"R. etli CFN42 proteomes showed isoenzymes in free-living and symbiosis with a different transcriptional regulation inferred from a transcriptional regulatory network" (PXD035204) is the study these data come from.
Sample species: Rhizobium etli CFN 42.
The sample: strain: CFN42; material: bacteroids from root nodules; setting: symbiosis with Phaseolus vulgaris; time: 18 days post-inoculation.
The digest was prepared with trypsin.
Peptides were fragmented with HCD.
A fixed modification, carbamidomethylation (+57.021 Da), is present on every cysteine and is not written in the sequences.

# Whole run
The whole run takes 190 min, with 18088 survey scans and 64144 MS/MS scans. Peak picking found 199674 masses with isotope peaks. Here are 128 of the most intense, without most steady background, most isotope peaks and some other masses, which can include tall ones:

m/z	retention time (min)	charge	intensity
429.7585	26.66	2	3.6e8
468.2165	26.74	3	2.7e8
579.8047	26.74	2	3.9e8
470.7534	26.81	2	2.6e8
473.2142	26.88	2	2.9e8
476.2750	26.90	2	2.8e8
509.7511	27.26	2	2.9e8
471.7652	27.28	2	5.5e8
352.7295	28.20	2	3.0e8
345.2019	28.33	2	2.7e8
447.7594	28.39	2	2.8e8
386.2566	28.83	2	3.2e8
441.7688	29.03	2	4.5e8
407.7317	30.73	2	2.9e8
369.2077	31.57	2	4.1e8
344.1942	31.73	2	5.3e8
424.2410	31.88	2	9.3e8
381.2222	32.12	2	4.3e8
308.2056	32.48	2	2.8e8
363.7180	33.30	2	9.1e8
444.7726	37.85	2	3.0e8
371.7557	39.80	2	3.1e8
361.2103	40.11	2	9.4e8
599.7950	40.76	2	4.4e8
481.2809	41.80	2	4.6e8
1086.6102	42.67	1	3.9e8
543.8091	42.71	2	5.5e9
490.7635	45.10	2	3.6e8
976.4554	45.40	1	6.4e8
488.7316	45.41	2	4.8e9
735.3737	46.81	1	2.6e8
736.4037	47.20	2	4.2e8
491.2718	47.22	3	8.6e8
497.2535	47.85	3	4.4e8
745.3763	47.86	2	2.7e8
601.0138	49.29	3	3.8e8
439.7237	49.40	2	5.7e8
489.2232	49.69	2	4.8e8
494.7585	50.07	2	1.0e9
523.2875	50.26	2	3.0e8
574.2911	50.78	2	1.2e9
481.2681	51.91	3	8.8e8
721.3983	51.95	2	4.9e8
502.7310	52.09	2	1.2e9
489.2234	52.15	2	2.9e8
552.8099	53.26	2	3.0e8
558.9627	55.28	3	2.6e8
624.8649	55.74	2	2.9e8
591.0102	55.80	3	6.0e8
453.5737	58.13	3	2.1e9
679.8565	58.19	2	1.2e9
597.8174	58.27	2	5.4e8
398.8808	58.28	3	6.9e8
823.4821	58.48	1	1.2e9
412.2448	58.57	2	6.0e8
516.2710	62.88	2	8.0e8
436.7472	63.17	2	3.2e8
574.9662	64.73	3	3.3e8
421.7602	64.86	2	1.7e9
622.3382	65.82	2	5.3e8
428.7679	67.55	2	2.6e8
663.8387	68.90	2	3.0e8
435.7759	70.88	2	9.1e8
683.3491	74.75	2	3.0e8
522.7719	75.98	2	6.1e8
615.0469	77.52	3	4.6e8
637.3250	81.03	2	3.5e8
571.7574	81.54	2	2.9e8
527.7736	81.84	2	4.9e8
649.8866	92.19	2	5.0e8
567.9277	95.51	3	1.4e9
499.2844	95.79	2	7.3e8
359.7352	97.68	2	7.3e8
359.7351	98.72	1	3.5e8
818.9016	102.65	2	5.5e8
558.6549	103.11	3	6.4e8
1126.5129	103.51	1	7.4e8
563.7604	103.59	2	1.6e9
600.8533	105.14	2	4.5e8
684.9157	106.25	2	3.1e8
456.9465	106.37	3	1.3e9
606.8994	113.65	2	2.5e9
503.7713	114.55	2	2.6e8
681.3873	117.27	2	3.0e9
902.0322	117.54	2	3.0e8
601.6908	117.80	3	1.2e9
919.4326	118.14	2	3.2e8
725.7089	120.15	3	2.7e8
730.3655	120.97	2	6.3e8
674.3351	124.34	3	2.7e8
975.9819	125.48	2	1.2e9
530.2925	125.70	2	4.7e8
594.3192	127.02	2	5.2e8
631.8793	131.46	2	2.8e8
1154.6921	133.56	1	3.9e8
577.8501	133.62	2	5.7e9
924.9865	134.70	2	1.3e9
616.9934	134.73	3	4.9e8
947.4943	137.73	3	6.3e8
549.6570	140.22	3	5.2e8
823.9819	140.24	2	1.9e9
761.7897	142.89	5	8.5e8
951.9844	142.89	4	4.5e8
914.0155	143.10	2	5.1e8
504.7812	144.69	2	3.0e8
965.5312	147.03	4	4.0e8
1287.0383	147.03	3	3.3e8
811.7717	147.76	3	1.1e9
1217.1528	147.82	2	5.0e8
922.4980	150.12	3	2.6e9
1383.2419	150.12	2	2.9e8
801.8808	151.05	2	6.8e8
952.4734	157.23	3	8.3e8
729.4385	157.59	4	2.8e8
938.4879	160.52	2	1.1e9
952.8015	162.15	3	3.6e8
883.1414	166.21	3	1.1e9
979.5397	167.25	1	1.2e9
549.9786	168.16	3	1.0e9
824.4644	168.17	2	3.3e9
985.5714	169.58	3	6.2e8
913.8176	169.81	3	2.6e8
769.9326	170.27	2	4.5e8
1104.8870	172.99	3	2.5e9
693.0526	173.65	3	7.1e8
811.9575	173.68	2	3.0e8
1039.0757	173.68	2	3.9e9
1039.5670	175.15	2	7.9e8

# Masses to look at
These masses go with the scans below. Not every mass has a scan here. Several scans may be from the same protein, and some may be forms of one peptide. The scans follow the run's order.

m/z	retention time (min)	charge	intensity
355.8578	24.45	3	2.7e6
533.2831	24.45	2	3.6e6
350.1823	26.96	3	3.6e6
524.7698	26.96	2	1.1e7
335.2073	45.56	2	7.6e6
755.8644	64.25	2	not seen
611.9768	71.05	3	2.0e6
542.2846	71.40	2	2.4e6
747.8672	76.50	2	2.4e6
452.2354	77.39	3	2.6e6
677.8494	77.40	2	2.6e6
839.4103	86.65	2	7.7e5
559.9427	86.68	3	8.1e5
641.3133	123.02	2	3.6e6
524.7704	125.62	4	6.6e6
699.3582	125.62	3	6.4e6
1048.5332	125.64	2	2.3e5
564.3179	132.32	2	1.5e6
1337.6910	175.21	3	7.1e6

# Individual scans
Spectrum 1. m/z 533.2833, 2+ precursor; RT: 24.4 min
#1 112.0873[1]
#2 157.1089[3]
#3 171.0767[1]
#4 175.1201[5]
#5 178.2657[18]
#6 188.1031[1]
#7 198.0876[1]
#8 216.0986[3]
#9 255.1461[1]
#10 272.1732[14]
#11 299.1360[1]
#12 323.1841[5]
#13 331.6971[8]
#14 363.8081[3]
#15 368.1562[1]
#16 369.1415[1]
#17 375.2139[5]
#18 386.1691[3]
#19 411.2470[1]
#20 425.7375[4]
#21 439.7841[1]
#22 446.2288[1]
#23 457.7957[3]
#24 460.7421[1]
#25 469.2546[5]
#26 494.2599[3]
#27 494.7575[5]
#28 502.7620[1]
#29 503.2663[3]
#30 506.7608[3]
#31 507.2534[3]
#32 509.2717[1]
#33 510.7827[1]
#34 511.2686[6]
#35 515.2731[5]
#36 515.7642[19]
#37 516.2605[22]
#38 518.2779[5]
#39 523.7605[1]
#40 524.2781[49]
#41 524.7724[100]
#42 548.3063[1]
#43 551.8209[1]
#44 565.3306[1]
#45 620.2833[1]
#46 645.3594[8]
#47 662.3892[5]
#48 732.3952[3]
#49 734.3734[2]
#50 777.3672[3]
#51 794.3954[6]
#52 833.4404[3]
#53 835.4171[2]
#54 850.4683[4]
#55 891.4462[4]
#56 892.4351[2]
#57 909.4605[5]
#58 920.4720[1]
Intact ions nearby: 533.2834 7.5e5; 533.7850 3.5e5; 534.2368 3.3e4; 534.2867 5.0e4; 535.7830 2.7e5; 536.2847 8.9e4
Leading candidate: QSTSPHRPR, 99%
Protein: Probable transcriptional regulator protein, LacI family (RHE_CH03622, Q2K459)
Fragment assignments:
  112.0873 imm(R-NH3)
  157.1089 y1-H2O
  175.1201 y1
  188.1031 a2
  198.0876 b2-H2O
  216.0986 b2
  255.1461 y2-NH3
  272.1732 y2
  299.1360 b3-H2O
  323.1841 y5-NH3^2
  331.6971 y5^2
  375.2139 y6^2
  386.1691 b4-H2O
  411.2470 y3-NH3
  425.7375 y7^2
  446.2288 b8^2
  460.7421 y8-NH3^2
  469.2546 y8^2
  524.2781 precursor-H2O^2
  524.7724 precursor-NH3^2
  548.3063 y4-NH3
  565.3306 y4
  620.2833 b6-H2O
  645.3594 y5-NH3
  662.3892 y5
  732.3952 y6-NH3
  777.3672 b7-NH3
  794.3954 b7
  833.4404 y7-NH3
  850.4683 y7
  891.4462 b8
  920.4720 y8-NH3

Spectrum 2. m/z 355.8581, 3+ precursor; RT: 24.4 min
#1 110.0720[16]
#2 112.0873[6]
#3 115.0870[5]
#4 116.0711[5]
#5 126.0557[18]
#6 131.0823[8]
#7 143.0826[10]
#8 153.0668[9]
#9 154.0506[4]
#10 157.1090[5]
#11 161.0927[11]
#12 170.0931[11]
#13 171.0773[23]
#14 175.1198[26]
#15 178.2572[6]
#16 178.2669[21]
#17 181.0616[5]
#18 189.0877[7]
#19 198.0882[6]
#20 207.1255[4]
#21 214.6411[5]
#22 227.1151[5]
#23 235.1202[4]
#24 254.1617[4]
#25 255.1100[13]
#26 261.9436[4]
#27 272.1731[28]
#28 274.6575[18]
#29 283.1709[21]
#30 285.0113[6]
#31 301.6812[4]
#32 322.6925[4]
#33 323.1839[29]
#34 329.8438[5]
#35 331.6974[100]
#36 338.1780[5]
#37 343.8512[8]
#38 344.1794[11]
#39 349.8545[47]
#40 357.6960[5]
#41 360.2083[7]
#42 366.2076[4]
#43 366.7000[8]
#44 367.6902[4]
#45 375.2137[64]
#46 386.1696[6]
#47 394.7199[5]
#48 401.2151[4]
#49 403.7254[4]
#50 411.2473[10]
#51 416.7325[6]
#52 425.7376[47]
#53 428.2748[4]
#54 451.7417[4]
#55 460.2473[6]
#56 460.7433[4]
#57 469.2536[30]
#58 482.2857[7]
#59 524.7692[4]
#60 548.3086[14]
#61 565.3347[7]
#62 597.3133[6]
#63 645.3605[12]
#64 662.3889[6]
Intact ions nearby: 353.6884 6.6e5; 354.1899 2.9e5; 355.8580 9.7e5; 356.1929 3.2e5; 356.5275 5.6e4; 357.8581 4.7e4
Same neutral mass as scan 1, at another charge and at about the same time. The peaks in common include scan 1's y1, y2, y4, y5, y5^2, y6^2, y7^2 and y8^2.
Leading candidate: QSTSPHRPR, 99%
Protein: Probable transcriptional regulator protein, LacI family (RHE_CH03622, Q2K459)
Fragment assignments:
  110.0720 imm(H)
  112.0873 imm(R-NH3)
  157.1090 y1-H2O
  161.0927 int. ST-CO
  171.0773 int. ST-H2O
  175.1198 y1
  189.0877 int. ST
  198.0882 b2-H2O
  207.1255 int. PH-CO
  214.6411 y3^2
  235.1202 int. PH
  254.1617 y2-H2O
  272.1731 y2
  274.6575 y4-NH3^2
  283.1709 y4^2
  323.1839 y5-NH3^2
  331.6974 y5^2
  349.8545 precursor-H2O^3
  366.2076 y6-H2O^2
  366.7000 y6-NH3^2
  375.2137 y6^2
  386.1696 b4-H2O
  411.2473 y3-NH3
  416.7325 y7-H2O^2
  425.7376 y7^2
  428.2748 y3
  460.2473 y8-H2O^2
  460.7433 y8-NH3^2
  469.2536 y8^2
  548.3086 y4-NH3
  565.3347 y4
  645.3605 y5-NH3
  662.3889 y5

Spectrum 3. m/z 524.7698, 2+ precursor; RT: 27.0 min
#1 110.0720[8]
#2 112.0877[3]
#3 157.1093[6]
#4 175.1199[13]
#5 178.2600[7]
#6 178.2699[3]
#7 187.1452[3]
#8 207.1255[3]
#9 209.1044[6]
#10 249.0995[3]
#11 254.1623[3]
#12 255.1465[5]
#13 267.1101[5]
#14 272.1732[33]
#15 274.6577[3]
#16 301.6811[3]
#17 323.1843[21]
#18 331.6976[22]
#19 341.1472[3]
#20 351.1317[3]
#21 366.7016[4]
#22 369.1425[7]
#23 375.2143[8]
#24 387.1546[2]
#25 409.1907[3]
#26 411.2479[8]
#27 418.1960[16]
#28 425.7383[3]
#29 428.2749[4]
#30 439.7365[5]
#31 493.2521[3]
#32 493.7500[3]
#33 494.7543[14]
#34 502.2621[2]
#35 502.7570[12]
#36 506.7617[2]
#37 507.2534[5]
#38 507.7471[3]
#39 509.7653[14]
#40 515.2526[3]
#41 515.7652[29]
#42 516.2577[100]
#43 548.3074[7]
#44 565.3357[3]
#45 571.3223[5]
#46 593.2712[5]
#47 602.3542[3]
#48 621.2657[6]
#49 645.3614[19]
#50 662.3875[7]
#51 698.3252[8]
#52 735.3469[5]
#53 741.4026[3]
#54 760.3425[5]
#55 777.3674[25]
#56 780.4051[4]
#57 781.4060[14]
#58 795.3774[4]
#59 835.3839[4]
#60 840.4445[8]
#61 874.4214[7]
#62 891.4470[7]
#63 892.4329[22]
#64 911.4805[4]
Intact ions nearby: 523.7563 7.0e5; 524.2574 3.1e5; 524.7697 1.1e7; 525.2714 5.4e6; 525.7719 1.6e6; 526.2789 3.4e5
Compared with scan 1, this peptide measures about 17.03 Da lighter. Recurring here: scan 1's y1, y2, y4, y5, y5^2, y6^2 and y7^2. Moved by the same mass: scan 1's b7 to 777.3674, b8 to 874.4214.
Leading candidate: (-17.03)-QSTSPHRPR, 99%
Protein: Probable transcriptional regulator protein, LacI family (RHE_CH03622, Q2K459)
Fragment assignments:
  110.0720 imm(H)
  112.0877 imm(R-NH3)
  157.1093 y1-H2O
  175.1199 y1
  254.1623 y2-H2O
  255.1465 y2-NH3
  272.1732 y2
  274.6577 y4-NH3^2
  323.1843 y5-NH3^2
  331.6976 y5^2
  366.7016 y6-NH3^2
  369.1425 b4-H2O
  375.2143 y6^2
  387.1546 b4
  411.2479 y3-NH3
  425.7383 y7^2
  428.2749 y3
  515.7652 precursor-H2O^2
  516.2577 precursor-NH3^2
  548.3074 y4-NH3
  565.3357 y4
  593.2712 a6
  621.2657 b6
  645.3614 y5-NH3
  662.3875 y5
  760.3425 b7-NH3
  777.3674 b7
  874.4214 b8

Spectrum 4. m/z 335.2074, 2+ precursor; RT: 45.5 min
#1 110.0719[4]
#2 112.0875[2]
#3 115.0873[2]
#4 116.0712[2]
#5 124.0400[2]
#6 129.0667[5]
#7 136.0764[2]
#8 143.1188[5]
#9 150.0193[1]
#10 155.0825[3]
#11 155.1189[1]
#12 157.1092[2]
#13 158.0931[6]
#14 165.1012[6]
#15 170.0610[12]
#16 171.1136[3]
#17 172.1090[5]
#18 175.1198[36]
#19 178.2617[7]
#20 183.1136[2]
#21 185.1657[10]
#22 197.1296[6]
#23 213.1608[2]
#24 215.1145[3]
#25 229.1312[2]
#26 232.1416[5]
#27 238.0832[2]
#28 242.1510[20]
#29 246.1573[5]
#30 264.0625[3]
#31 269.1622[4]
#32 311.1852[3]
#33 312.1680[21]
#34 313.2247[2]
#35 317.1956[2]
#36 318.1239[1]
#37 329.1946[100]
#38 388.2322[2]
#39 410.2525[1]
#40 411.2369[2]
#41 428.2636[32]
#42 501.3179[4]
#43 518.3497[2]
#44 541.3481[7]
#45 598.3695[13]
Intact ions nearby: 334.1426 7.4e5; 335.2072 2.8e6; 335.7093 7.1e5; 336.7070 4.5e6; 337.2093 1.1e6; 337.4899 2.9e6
Leading candidate: AGLVPGR, 95%
Protein: Probable transcriptional regulator protein, LacI family (RHE_CH03622, Q2K459)
Fragment assignments:
  112.0875 imm(R-NH3)
  129.0667 b2
  143.1188 int. GL-CO
  155.0825 int. PG
  157.1092 y1-H2O
  158.0931 y1-NH3
  171.1136 int. GL
  175.1198 y1
  185.1657 int. LV-CO
  197.1296 int. VP
  213.1608 int. LV
  215.1145 y2-NH3
  232.1416 y2
  242.1510 b3
  311.1852 y3-H2O
  312.1680 y3-NH3
  329.1946 y3
  410.2525 y4-H2O
  411.2369 y4-NH3
  428.2636 y4
  541.3481 y5
  598.3695 y6

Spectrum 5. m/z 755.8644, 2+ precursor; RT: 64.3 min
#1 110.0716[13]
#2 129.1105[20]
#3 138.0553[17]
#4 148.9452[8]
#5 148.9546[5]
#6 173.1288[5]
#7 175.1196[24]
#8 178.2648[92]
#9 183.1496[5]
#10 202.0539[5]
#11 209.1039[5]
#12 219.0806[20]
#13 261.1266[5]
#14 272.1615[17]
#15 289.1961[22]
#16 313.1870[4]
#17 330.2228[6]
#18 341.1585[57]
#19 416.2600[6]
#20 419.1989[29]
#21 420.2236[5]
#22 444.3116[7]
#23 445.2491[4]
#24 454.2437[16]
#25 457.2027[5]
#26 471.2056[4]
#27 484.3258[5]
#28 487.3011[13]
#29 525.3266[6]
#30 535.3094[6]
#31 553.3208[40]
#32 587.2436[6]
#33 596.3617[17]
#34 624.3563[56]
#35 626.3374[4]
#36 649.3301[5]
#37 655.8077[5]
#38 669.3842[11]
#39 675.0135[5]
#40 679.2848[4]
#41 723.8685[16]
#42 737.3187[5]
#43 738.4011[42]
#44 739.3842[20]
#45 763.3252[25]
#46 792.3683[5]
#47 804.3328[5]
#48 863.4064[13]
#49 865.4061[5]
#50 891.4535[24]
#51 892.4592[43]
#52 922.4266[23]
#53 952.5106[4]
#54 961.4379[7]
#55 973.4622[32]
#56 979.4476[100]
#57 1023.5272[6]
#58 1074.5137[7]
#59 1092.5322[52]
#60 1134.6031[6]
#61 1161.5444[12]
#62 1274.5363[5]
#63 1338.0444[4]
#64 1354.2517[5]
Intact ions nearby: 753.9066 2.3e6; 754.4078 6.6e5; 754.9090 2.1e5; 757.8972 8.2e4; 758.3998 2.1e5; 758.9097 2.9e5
Leading candidate: SIAM(+15.99)IGGTDQTSTGR, 99%
Protein: Probable transcriptional regulator protein, LacI family (RHE_CH03622, Q2K459)
Fragment assignments:
  173.1288 a2
  175.1196 y1
  272.1615 b3
  419.1989 b4
  420.2236 y4
  445.2491 int. IAM(+15.99)I
  649.3301 y6
  655.8077 y13^2
  723.8685 precursor-CH4SO^2
  865.4061 y8
  922.4266 y9
  961.4379 y10-H2O
  979.4476 y10
  1074.5137 y11-H2O
  1092.5322 y11

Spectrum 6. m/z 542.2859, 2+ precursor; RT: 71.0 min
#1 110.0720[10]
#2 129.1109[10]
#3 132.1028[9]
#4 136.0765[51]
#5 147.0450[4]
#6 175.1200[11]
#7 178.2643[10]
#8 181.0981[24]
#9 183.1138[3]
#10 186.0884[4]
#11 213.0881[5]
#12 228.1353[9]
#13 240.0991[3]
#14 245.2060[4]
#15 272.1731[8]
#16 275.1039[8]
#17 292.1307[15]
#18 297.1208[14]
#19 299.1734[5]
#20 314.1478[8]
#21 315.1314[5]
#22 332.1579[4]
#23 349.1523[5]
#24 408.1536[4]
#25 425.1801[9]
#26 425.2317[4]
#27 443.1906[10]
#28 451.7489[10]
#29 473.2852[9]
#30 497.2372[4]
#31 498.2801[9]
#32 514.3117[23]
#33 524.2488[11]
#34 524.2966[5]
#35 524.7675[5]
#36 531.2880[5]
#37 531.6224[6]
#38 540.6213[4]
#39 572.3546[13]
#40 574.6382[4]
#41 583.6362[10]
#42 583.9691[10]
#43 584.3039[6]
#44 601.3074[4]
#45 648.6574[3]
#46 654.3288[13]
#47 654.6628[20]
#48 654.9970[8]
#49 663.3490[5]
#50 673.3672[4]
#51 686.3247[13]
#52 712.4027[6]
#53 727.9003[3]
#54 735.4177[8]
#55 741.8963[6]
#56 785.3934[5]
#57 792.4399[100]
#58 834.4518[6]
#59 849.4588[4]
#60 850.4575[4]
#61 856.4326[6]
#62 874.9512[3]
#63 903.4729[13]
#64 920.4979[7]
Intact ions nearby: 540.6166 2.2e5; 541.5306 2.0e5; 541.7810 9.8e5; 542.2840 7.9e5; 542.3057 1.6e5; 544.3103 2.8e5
Leading candidate: YQGYVNALR, 99%
Protein: Probable transcriptional regulator protein, LacI family (RHE_CH03622, Q2K459)
Fragment assignments:
  136.0765 imm(Y)
  175.1200 y1
  275.1039 b2-NH3
  292.1307 b2
  299.1734 int. NAL
  349.1523 b3
  473.2852 y4
  572.3546 y5
  735.4177 y6
  792.4399 y7
  903.4729 y8-NH3
  920.4979 y8

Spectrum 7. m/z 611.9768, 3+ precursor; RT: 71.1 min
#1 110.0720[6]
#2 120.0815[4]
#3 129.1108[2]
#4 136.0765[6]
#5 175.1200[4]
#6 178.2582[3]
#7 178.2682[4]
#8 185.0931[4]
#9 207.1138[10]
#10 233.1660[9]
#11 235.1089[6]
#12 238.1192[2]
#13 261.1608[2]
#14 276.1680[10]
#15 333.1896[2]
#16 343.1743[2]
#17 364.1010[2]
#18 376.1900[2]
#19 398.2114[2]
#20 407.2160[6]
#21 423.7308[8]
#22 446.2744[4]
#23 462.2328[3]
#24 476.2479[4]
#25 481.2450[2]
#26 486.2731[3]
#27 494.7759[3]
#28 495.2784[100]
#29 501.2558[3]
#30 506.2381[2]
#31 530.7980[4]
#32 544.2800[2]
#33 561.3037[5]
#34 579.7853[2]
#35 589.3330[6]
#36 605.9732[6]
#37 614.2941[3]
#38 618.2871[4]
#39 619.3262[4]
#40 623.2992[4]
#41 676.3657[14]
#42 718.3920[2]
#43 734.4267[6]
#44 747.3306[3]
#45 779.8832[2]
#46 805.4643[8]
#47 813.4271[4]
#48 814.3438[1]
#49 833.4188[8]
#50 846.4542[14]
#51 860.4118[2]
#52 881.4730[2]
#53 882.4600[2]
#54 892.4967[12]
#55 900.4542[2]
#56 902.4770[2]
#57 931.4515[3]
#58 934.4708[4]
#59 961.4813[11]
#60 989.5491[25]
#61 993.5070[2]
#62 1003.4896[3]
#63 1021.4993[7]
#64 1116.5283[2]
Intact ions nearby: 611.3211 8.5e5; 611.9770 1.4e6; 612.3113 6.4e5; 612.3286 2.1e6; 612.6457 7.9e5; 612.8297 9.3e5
Leading candidate: RADYLVDTSHSIAETR, 99%
Protein: Dephospho-CoA kinase (coaE, Q2KE98)
Fragment assignments:
  110.0720 imm(H)
  136.0765 imm(Y)
  175.1200 y1
  276.1680 y2
  343.1743 b3
  398.2114 y7-H2O^2
  407.2160 y7^2
  476.2479 y4
  501.2558 y9^2
  506.2381 b4
  579.7853 b10^2
  589.3330 y5
  605.9732 precursor-H2O^3
  614.2941 b11-H2O^2
  619.3262 b5
  623.2992 b11^2
  676.3657 y6
  718.3920 b6
  779.8832 b14^2
  813.4271 y7
  833.4188 b7
  900.4542 y8
  934.4708 b8
  993.5070 a9
  1003.4896 b9-H2O
  1021.4993 b9
  1116.5283 y10

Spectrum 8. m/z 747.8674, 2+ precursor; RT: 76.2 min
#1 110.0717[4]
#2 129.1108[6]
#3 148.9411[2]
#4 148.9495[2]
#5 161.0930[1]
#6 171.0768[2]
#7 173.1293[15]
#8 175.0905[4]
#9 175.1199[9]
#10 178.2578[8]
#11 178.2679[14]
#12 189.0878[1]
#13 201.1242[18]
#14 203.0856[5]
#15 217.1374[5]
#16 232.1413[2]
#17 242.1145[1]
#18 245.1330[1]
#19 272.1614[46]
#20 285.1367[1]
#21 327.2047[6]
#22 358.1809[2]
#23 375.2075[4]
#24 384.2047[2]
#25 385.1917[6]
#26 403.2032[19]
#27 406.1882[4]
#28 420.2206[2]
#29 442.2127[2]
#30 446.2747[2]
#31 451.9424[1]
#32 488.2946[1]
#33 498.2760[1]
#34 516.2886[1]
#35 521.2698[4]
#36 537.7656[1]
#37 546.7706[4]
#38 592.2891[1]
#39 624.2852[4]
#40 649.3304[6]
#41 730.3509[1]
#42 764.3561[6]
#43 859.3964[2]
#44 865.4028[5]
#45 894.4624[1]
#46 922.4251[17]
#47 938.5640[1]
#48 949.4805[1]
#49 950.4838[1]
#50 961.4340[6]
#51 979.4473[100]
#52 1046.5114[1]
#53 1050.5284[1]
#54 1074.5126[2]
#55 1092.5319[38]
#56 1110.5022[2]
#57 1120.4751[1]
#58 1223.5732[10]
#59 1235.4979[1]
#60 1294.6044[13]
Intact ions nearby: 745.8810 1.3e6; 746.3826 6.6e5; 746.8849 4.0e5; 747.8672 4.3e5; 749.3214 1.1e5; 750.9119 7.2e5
Compared with scan 5, the neutral mass is about 15.99 Da lighter. Shared peaks include that scan's b3, y1, y4, y6, y8, y9, y10 and y11. Moved by the same mass: scan 5's b4 to 403.2032.
Leading candidate: SIAMIGGTDQTSTGR, 99%
Protein: Probable transcriptional regulator protein, LacI family (RHE_CH03622, Q2K459)
Fragment assignments:
  161.0930 int. TS-CO
  171.0768 int. TS-H2O
  173.1293 a2
  175.0905 int. AM-CO
  175.1199 y1
  189.0878 int. TS
  201.1242 b2
  203.0856 int. AM
  217.1374 int. MI-CO
  232.1413 y2
  245.1330 int. MI
  272.1614 b3
  375.2075 a4
  385.1917 b4-H2O
  403.2032 b4
  420.2206 y4
  488.2946 a5
  498.2760 b5-H2O
  516.2886 b5
  521.2698 y5
  537.7656 y11-H2O^2
  546.7706 y11^2
  649.3304 y6
  764.3561 y7
  865.4028 y8
  922.4251 y9
  961.4340 y10-H2O
  979.4473 y10
  1074.5126 y11-H2O
  1092.5319 y11
  1223.5732 y12
  1294.6044 y13

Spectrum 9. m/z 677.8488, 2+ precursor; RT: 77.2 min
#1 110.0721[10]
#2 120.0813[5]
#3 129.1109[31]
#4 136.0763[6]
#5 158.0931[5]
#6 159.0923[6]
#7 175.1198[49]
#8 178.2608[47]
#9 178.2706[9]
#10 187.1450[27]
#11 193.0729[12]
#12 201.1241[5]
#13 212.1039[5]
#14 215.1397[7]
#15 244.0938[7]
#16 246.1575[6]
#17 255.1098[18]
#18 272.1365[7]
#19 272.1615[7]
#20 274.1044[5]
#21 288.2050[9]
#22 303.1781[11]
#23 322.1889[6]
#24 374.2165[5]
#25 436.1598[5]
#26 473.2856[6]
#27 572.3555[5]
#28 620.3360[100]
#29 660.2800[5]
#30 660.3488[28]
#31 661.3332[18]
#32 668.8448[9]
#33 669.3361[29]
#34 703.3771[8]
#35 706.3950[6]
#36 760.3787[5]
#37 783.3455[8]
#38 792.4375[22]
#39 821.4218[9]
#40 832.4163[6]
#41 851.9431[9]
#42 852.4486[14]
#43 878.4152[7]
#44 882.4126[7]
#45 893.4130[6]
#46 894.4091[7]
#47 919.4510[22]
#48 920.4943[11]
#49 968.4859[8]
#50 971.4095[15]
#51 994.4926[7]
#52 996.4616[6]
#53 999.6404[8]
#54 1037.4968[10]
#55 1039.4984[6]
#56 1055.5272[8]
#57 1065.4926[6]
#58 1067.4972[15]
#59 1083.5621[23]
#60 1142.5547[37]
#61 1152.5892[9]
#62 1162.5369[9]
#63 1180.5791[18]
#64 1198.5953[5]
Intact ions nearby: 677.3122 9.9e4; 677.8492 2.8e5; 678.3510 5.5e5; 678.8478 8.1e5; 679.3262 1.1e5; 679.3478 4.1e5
Relative to scan 6, the neutral mass is about 271.13 Da heavier. Shared peaks include that scan's y1, y4, y5, y7 and y8.
Leading candidate: DRYQGYVNALR, 99%
Protein: Probable transcriptional regulator protein, LacI family (RHE_CH03622, Q2K459)
Fragment assignments:
  136.0763 imm(Y)
  158.0931 y1-NH3
  175.1198 y1
  255.1098 b2-NH3
  272.1365 b2
  288.2050 y2
  473.2856 y4
  572.3555 y5
  620.3360 y10^2
  668.8448 precursor-H2O^2
  669.3361 precursor-NH3^2
  783.3455 b6
  792.4375 y7
  882.4126 b7
  920.4943 y8
  996.4616 b8
  1039.4984 a9
  1067.4972 b9
  1083.5621 y9
  1152.5892 a10
  1180.5791 b10

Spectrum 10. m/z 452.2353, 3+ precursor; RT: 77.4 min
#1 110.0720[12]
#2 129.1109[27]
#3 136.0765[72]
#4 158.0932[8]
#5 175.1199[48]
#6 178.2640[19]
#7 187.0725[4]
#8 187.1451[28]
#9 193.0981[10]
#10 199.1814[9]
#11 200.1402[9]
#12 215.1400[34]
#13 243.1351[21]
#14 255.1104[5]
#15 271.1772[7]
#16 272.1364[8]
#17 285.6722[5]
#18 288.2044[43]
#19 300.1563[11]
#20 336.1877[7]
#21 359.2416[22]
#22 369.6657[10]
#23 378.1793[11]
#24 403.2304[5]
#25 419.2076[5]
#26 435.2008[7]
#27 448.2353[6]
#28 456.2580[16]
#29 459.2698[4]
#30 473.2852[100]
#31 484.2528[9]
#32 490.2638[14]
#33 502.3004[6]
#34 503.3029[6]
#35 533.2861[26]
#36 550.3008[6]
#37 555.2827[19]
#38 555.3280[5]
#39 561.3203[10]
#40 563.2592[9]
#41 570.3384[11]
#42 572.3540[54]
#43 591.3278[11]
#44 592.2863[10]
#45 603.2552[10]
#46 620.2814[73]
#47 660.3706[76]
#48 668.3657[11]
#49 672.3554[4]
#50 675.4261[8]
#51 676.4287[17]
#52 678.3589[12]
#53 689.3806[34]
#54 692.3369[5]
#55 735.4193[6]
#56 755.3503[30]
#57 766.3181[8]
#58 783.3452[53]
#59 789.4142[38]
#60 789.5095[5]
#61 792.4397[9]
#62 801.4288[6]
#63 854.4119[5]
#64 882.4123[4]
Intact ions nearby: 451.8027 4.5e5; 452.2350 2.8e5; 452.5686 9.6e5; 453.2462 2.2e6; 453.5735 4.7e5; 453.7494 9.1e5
The same neutral mass as scan 9, in a different charge state and at about the same time. Shared peaks include that scan's b2, b6, b7, y1, y2, y4, y5 and y7.
Leading candidate: DRYQGYVNALR, 99%
Protein: Probable transcriptional regulator protein, LacI family (RHE_CH03622, Q2K459)
Fragment assignments:
  136.0765 imm(Y)
  158.0932 y1-NH3
  175.1199 y1
  255.1104 b2-NH3
  271.1772 y2-NH3
  272.1364 b2
  288.2044 y2
  359.2416 y3
  435.2008 b3
  448.2353 int. RYQ
  456.2580 y4-NH3
  473.2852 y4
  555.3280 y5-NH3
  563.2592 b4
  572.3540 y5
  592.2863 a5
  603.2552 b5-NH3
  620.2814 b5
  735.4193 y6
  755.3503 a6
  766.3181 b6-NH3
  783.3452 b6
  792.4397 y7
  882.4123 b7

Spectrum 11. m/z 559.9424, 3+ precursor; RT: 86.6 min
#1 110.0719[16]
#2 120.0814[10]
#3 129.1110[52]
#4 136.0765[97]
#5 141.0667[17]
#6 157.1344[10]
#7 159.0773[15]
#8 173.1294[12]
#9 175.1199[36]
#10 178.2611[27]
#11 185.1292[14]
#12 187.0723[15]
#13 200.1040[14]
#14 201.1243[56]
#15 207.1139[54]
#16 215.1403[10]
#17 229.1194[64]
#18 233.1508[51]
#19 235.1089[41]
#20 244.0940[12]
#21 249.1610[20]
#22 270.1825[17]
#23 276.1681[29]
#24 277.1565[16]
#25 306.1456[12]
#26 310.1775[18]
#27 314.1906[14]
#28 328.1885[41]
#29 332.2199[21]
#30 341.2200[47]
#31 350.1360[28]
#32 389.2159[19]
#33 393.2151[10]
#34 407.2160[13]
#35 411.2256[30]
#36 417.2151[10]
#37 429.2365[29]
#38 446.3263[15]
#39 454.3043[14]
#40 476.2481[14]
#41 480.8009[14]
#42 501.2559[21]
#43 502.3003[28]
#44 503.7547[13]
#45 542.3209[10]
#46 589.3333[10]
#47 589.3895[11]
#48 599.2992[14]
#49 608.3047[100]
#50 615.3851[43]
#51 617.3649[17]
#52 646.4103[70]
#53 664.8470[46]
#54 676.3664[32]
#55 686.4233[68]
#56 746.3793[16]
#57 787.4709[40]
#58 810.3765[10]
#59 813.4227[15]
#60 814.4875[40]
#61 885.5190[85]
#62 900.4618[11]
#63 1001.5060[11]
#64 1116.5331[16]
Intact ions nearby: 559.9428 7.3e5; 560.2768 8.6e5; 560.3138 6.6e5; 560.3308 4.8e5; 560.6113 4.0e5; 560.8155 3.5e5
Relative to scan 7, this peptide measures about 156.10 Da lighter. The peaks in common include scan 7's y4, y5, y6, y7, y7^2, y8, y9^2 and y10. Moved by the same mass: that scan's b3 to 187.0723 (b2 here), b4 to 350.1360 (b3 here).
Leading candidate: ADYLVDTSHSIAETR, 99%
Protein: Dephospho-CoA kinase (coaE, Q2KE98)
Fragment assignments:
  110.0719 imm(H)
  136.0765 imm(Y)
  159.0773 a2
  175.1199 y1
  187.0723 b2
  276.1681 y2
  328.1885 int. LVD
  350.1360 b3
  407.2160 y7^2
  429.2365 int. LVDT
  476.2481 y4
  501.2559 y9^2
  589.3333 y5
  599.2992 y11-H2O^2
  608.3047 y11^2
  664.8470 y12^2
  676.3664 y6
  746.3793 y13^2
  813.4227 y7
  900.4618 y8
  1001.5060 y9
  1116.5331 y10

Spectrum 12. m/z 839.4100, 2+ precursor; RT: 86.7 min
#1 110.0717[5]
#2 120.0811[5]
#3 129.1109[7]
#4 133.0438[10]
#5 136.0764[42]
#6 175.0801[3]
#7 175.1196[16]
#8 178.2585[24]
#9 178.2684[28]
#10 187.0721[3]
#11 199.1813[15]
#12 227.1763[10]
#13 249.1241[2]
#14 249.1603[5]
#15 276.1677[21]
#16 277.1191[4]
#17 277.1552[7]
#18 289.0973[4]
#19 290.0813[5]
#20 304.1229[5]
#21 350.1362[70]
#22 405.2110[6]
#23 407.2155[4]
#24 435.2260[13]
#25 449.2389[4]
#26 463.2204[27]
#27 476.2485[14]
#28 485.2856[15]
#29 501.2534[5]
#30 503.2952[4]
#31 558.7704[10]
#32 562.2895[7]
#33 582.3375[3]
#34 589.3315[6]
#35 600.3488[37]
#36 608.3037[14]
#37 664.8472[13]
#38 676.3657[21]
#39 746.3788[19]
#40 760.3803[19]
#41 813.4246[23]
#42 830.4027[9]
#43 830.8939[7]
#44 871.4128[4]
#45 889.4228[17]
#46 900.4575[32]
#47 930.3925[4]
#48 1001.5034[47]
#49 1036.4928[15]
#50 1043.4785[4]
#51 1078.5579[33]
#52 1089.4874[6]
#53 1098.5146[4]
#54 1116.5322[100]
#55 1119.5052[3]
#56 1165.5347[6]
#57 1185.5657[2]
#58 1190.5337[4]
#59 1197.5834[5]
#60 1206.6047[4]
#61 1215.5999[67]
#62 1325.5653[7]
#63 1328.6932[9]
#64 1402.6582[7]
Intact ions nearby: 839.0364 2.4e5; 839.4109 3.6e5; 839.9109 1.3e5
The same neutral mass as scan 11, in a different charge state and at about the same time. Shared peaks include that scan's y7^2, y8, y9, y9^2, y10, y11^2, y12^2 and y13^2.
Leading candidate: ADYLVDTSHSIAETR, 99%
Protein: Dephospho-CoA kinase (coaE, Q2KE98)
Fragment assignments:
  110.0717 imm(H)
  136.0764 imm(Y)
  175.1196 y1
  187.0721 b2
  249.1603 int. YL-CO
  276.1677 y2
  277.1552 int. YL
  350.1362 b3
  405.2110 y3
  407.2155 y7^2
  435.2260 a4
  463.2204 b4
  476.2485 y4
  501.2534 y9^2
  558.7704 y10^2
  562.2895 b5
  589.3315 y5
  608.3037 y11^2
  664.8472 y12^2
  676.3657 y6
  746.3788 y13^2
  813.4246 y7
  830.4027 precursor-H2O^2
  830.8939 precursor-NH3^2
  900.4575 y8
  1001.5034 y9
  1089.4874 b10
  1098.5146 y10-H2O
  1116.5322 y10
  1197.5834 y11-H2O
  1215.5999 y11
  1328.6932 y12
  1402.6582 b13

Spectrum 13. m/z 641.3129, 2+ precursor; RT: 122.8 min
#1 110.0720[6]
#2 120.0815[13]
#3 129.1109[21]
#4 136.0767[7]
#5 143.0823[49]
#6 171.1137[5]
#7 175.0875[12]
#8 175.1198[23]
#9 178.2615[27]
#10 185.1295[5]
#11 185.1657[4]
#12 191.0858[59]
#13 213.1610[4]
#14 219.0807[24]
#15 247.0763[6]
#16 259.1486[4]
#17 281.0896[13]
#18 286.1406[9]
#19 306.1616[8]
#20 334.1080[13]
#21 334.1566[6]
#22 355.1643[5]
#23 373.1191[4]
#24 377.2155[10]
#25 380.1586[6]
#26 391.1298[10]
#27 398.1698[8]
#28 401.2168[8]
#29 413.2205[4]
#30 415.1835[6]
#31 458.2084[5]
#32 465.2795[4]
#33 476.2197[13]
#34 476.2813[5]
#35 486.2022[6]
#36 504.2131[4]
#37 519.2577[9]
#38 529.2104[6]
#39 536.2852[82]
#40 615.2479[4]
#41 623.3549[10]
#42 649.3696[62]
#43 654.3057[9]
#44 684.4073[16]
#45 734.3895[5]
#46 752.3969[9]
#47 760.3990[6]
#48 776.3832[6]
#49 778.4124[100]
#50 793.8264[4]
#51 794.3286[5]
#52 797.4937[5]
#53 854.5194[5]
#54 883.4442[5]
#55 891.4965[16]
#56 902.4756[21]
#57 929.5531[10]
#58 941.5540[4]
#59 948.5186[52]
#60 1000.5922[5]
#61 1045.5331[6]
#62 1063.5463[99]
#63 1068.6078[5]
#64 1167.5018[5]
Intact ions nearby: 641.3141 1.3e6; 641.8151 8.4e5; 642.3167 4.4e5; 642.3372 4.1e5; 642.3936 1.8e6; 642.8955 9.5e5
Leading candidate: SMDGLELPTYR, 99%
Protein: Probable transcriptional regulator protein, LacI family (RHE_CH03622, Q2K459)
Fragment assignments:
  136.0767 imm(Y)
  171.1137 int. GL
  175.1198 y1
  191.0858 a2
  219.0807 b2
  247.0763 int. MD
  286.1406 int. DGL
  334.1080 b3
  373.1191 b4-H2O
  391.1298 b4
  415.1835 int. DGLE
  476.2197 a5
  486.2022 b5-H2O
  504.2131 b5
  519.2577 y4-NH3
  536.2852 y4
  615.2479 b6-H2O
  649.3696 y5
  760.3990 y6-H2O
  778.4124 y6
  891.4965 y7
  948.5186 y8
  1045.5331 y9-H2O
  1063.5463 y9

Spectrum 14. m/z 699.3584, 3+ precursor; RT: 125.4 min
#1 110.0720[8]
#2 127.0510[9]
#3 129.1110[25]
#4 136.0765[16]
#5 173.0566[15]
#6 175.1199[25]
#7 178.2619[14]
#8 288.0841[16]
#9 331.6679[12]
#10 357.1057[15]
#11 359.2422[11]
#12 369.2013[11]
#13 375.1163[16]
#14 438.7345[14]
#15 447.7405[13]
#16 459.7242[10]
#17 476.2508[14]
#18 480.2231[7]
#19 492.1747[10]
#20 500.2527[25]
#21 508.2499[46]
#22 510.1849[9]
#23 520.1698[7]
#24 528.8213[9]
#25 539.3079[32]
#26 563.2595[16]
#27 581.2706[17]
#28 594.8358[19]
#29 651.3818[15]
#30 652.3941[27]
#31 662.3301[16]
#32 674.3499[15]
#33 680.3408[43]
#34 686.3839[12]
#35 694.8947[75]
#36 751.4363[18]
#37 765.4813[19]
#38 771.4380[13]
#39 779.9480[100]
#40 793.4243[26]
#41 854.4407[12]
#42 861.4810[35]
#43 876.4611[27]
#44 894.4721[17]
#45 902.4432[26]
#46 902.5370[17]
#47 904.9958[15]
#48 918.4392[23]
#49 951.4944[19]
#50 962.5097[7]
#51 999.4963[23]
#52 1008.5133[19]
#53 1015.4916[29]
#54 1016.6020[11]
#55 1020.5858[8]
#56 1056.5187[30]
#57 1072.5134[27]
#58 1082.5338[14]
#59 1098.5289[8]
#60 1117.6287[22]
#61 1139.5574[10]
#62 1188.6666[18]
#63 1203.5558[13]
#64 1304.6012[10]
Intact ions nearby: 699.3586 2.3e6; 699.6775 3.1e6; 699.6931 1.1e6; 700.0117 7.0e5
Leading candidate: GDDSYGISLATNHLIGLGHR, 99%
Protein: Probable transcriptional regulator protein, LacI family (RHE_CH03622, Q2K459)
Fragment assignments:
  110.0720 imm(H)
  136.0765 imm(Y)
  173.0566 b2
  175.1199 y1
  288.0841 b3
  357.1057 b4-H2O
  369.2013 y3
  375.1163 b4
  520.1698 b5-H2O
  539.3079 y5
  594.8358 y11^2
  651.3818 y12^2
  652.3941 y6
  686.3839 y13-NH3^2
  694.8947 y13^2
  751.4363 y14^2
  765.4813 y7
  771.4380 y15-NH3^2
  779.9480 y15^2
  861.4810 y16^2
  902.5370 y8
  904.9958 y17^2
  962.5097 y18^2
  1117.6287 y10
  1188.6666 y11
Likely co-fragmented peptide: HGGEVTVLTMGPPM(+15.99)AEDALR (3+, m/z 699.68): y3 359.2422, b5 480.2231, b6 581.2706, y6 674.3499, b7 680.3408, b8 793.4243, b9 894.4721, y8 918.4392, y9 1015.4916, y10 1072.5134, b11 1082.5338, y11 1203.5558, y12 1304.6012

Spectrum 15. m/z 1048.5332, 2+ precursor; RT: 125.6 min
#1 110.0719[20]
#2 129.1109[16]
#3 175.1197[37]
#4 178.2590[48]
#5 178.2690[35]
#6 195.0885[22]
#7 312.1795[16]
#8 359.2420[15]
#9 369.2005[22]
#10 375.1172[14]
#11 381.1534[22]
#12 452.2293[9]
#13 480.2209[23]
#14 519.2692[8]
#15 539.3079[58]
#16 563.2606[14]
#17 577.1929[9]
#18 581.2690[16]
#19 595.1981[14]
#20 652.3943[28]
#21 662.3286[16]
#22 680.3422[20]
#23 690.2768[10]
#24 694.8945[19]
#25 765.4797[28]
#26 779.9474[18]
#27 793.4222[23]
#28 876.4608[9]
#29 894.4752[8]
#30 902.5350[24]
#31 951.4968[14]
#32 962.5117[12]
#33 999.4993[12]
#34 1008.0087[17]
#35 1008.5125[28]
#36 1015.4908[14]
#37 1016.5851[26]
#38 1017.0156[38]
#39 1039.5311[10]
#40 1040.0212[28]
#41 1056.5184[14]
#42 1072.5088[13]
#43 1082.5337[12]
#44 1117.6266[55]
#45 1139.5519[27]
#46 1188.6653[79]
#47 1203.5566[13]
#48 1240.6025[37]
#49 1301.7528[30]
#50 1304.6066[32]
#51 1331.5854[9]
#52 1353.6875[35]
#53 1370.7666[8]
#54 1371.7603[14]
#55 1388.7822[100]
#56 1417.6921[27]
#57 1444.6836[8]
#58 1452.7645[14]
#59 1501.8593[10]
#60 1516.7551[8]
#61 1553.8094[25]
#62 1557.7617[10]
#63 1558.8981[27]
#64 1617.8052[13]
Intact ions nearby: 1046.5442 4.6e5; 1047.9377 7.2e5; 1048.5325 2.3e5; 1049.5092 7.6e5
Same neutral mass as scan 14, at another charge and at about the same time. Shared peaks include scan 14's y6, y7, y8, y10, y11, y13^2, y15^2 and y18^2.
Leading candidate: GDDSYGISLATNHLIGLGHR, 99%
Protein: Probable transcriptional regulator protein, LacI family (RHE_CH03622, Q2K459)
Fragment assignments:
  110.0719 imm(H)
  175.1197 y1
  312.1795 y2
  369.2005 y3
  375.1172 b4
  539.3079 y5
  577.1929 b6-H2O
  595.1981 b6
  652.3943 y6
  690.2768 b7-H2O
  694.8945 y13^2
  765.4797 y7
  779.9474 y15^2
  902.5350 y8
  962.5117 y18^2
  1016.5851 y9
  1039.5311 precursor-H2O^2
  1040.0212 precursor-NH3^2
  1117.6266 y10
  1188.6653 y11
  1301.7528 y12
  1331.5854 b13
  1370.7666 y13-H2O
  1371.7603 y13-NH3
  1388.7822 y13
  1444.6836 b14
  1501.8593 y14
  1557.7617 b15
  1558.8981 y15
Likely co-fragmented peptide: HGGEVTVLTM(+15.99)GPPMAEDALR (2+, m/z 1049.01): b2 195.0885, y3 359.2420, b4 381.1534, b5 480.2209, b6 581.2690, b7 680.3422, b8 793.4222, b9 894.4752, y9 999.4993, y10 1056.5184, y11 1203.5566, y12 1304.6066, y13 1417.6921, y14 1516.7551, y15 1617.8052

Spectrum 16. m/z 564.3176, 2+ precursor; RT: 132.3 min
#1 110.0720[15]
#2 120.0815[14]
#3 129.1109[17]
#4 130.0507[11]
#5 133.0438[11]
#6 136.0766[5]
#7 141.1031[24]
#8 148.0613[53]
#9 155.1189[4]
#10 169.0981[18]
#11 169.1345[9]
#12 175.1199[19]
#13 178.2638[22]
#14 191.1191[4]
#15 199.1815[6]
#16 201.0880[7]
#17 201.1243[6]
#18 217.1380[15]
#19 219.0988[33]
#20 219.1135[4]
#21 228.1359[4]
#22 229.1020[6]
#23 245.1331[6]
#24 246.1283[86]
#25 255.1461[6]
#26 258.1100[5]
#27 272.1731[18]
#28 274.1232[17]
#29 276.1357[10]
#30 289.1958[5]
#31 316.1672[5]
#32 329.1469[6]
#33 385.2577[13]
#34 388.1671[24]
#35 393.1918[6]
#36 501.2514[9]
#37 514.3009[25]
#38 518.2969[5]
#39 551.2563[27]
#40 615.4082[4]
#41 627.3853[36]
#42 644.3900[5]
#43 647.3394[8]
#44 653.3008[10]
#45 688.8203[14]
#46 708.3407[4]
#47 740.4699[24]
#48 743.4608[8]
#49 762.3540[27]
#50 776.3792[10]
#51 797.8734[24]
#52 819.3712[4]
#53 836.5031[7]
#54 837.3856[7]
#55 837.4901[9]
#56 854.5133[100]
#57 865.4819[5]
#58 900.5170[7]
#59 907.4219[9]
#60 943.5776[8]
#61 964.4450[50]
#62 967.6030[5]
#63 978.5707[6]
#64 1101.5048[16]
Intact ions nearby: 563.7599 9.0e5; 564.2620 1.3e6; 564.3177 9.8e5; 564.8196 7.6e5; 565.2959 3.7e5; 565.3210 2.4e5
Leading candidate: CINLLEIPR, 99%
Protein: Probable amino acid ABC transporter, ATP-binding protein (RHE_CH04004, Q2K338)
Fragment assignments:
  133.0438 a1
  175.1199 y1
  228.1359 int. IN
  246.1283 a2
  255.1461 y2-NH3
  272.1731 y2
  274.1232 b2
  385.2577 y3
  388.1671 b3
  501.2514 b4
  514.3009 y4
  627.3853 y5
  740.4699 y6
  836.5031 y7-H2O
  837.4901 y7-NH3
  854.5133 y7
  967.6030 y8

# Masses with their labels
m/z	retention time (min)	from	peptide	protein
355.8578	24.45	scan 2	QSTSPHRPR	Probable transcriptional regulator protein, LacI family (Q2K459)
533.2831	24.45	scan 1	QSTSPHRPR	Probable transcriptional regulator protein, LacI family (Q2K459)
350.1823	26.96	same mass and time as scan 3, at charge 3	(-17.03)-QSTSPHRPR	Probable transcriptional regulator protein, LacI family (Q2K459)
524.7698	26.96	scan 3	(-17.03)-QSTSPHRPR	Probable transcriptional regulator protein, LacI family (Q2K459)
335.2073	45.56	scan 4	AGLVPGR	Probable transcriptional regulator protein, LacI family (Q2K459)
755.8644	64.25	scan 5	SIAM(+15.99)IGGTDQTSTGR	Probable transcriptional regulator protein, LacI family (Q2K459)
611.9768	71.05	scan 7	RADYLVDTSHSIAETR	coaE
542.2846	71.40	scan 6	YQGYVNALR	Probable transcriptional regulator protein, LacI family (Q2K459)
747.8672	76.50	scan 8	SIAMIGGTDQTSTGR	Probable transcriptional regulator protein, LacI family (Q2K459)
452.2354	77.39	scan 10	DRYQGYVNALR	Probable transcriptional regulator protein, LacI family (Q2K459)
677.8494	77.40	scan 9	DRYQGYVNALR	Probable transcriptional regulator protein, LacI family (Q2K459)
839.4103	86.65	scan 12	ADYLVDTSHSIAETR	coaE
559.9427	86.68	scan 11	ADYLVDTSHSIAETR	coaE
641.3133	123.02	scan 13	SMDGLELPTYR	Probable transcriptional regulator protein, LacI family (Q2K459)
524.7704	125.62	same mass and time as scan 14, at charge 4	GDDSYGISLATNHLIGLGHR	Probable transcriptional regulator protein, LacI family (Q2K459)
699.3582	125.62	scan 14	GDDSYGISLATNHLIGLGHR	Probable transcriptional regulator protein, LacI family (Q2K459)
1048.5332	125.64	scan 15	GDDSYGISLATNHLIGLGHR	Probable transcriptional regulator protein, LacI family (Q2K459)
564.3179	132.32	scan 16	CINLLEIPR	Probable amino acid ABC transporter, ATP-binding protein (Q2K338)
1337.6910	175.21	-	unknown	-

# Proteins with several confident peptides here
- Scans 1, 2, 3, 4, 5, 6, 8, 9, 10, 13, 14 and 15: 7 peptides of Probable transcriptional regulator protein, LacI family (RHE_CH03622, Q2K459). These scans cover residues 158-214, 270-276 and 338-346 of its 347 residues.
- Scans 7, 11 and 12: 2 peptides of Dephospho-CoA kinase (coaE, Q2KE98). These scans cover residues 166-181 of its 203 residues.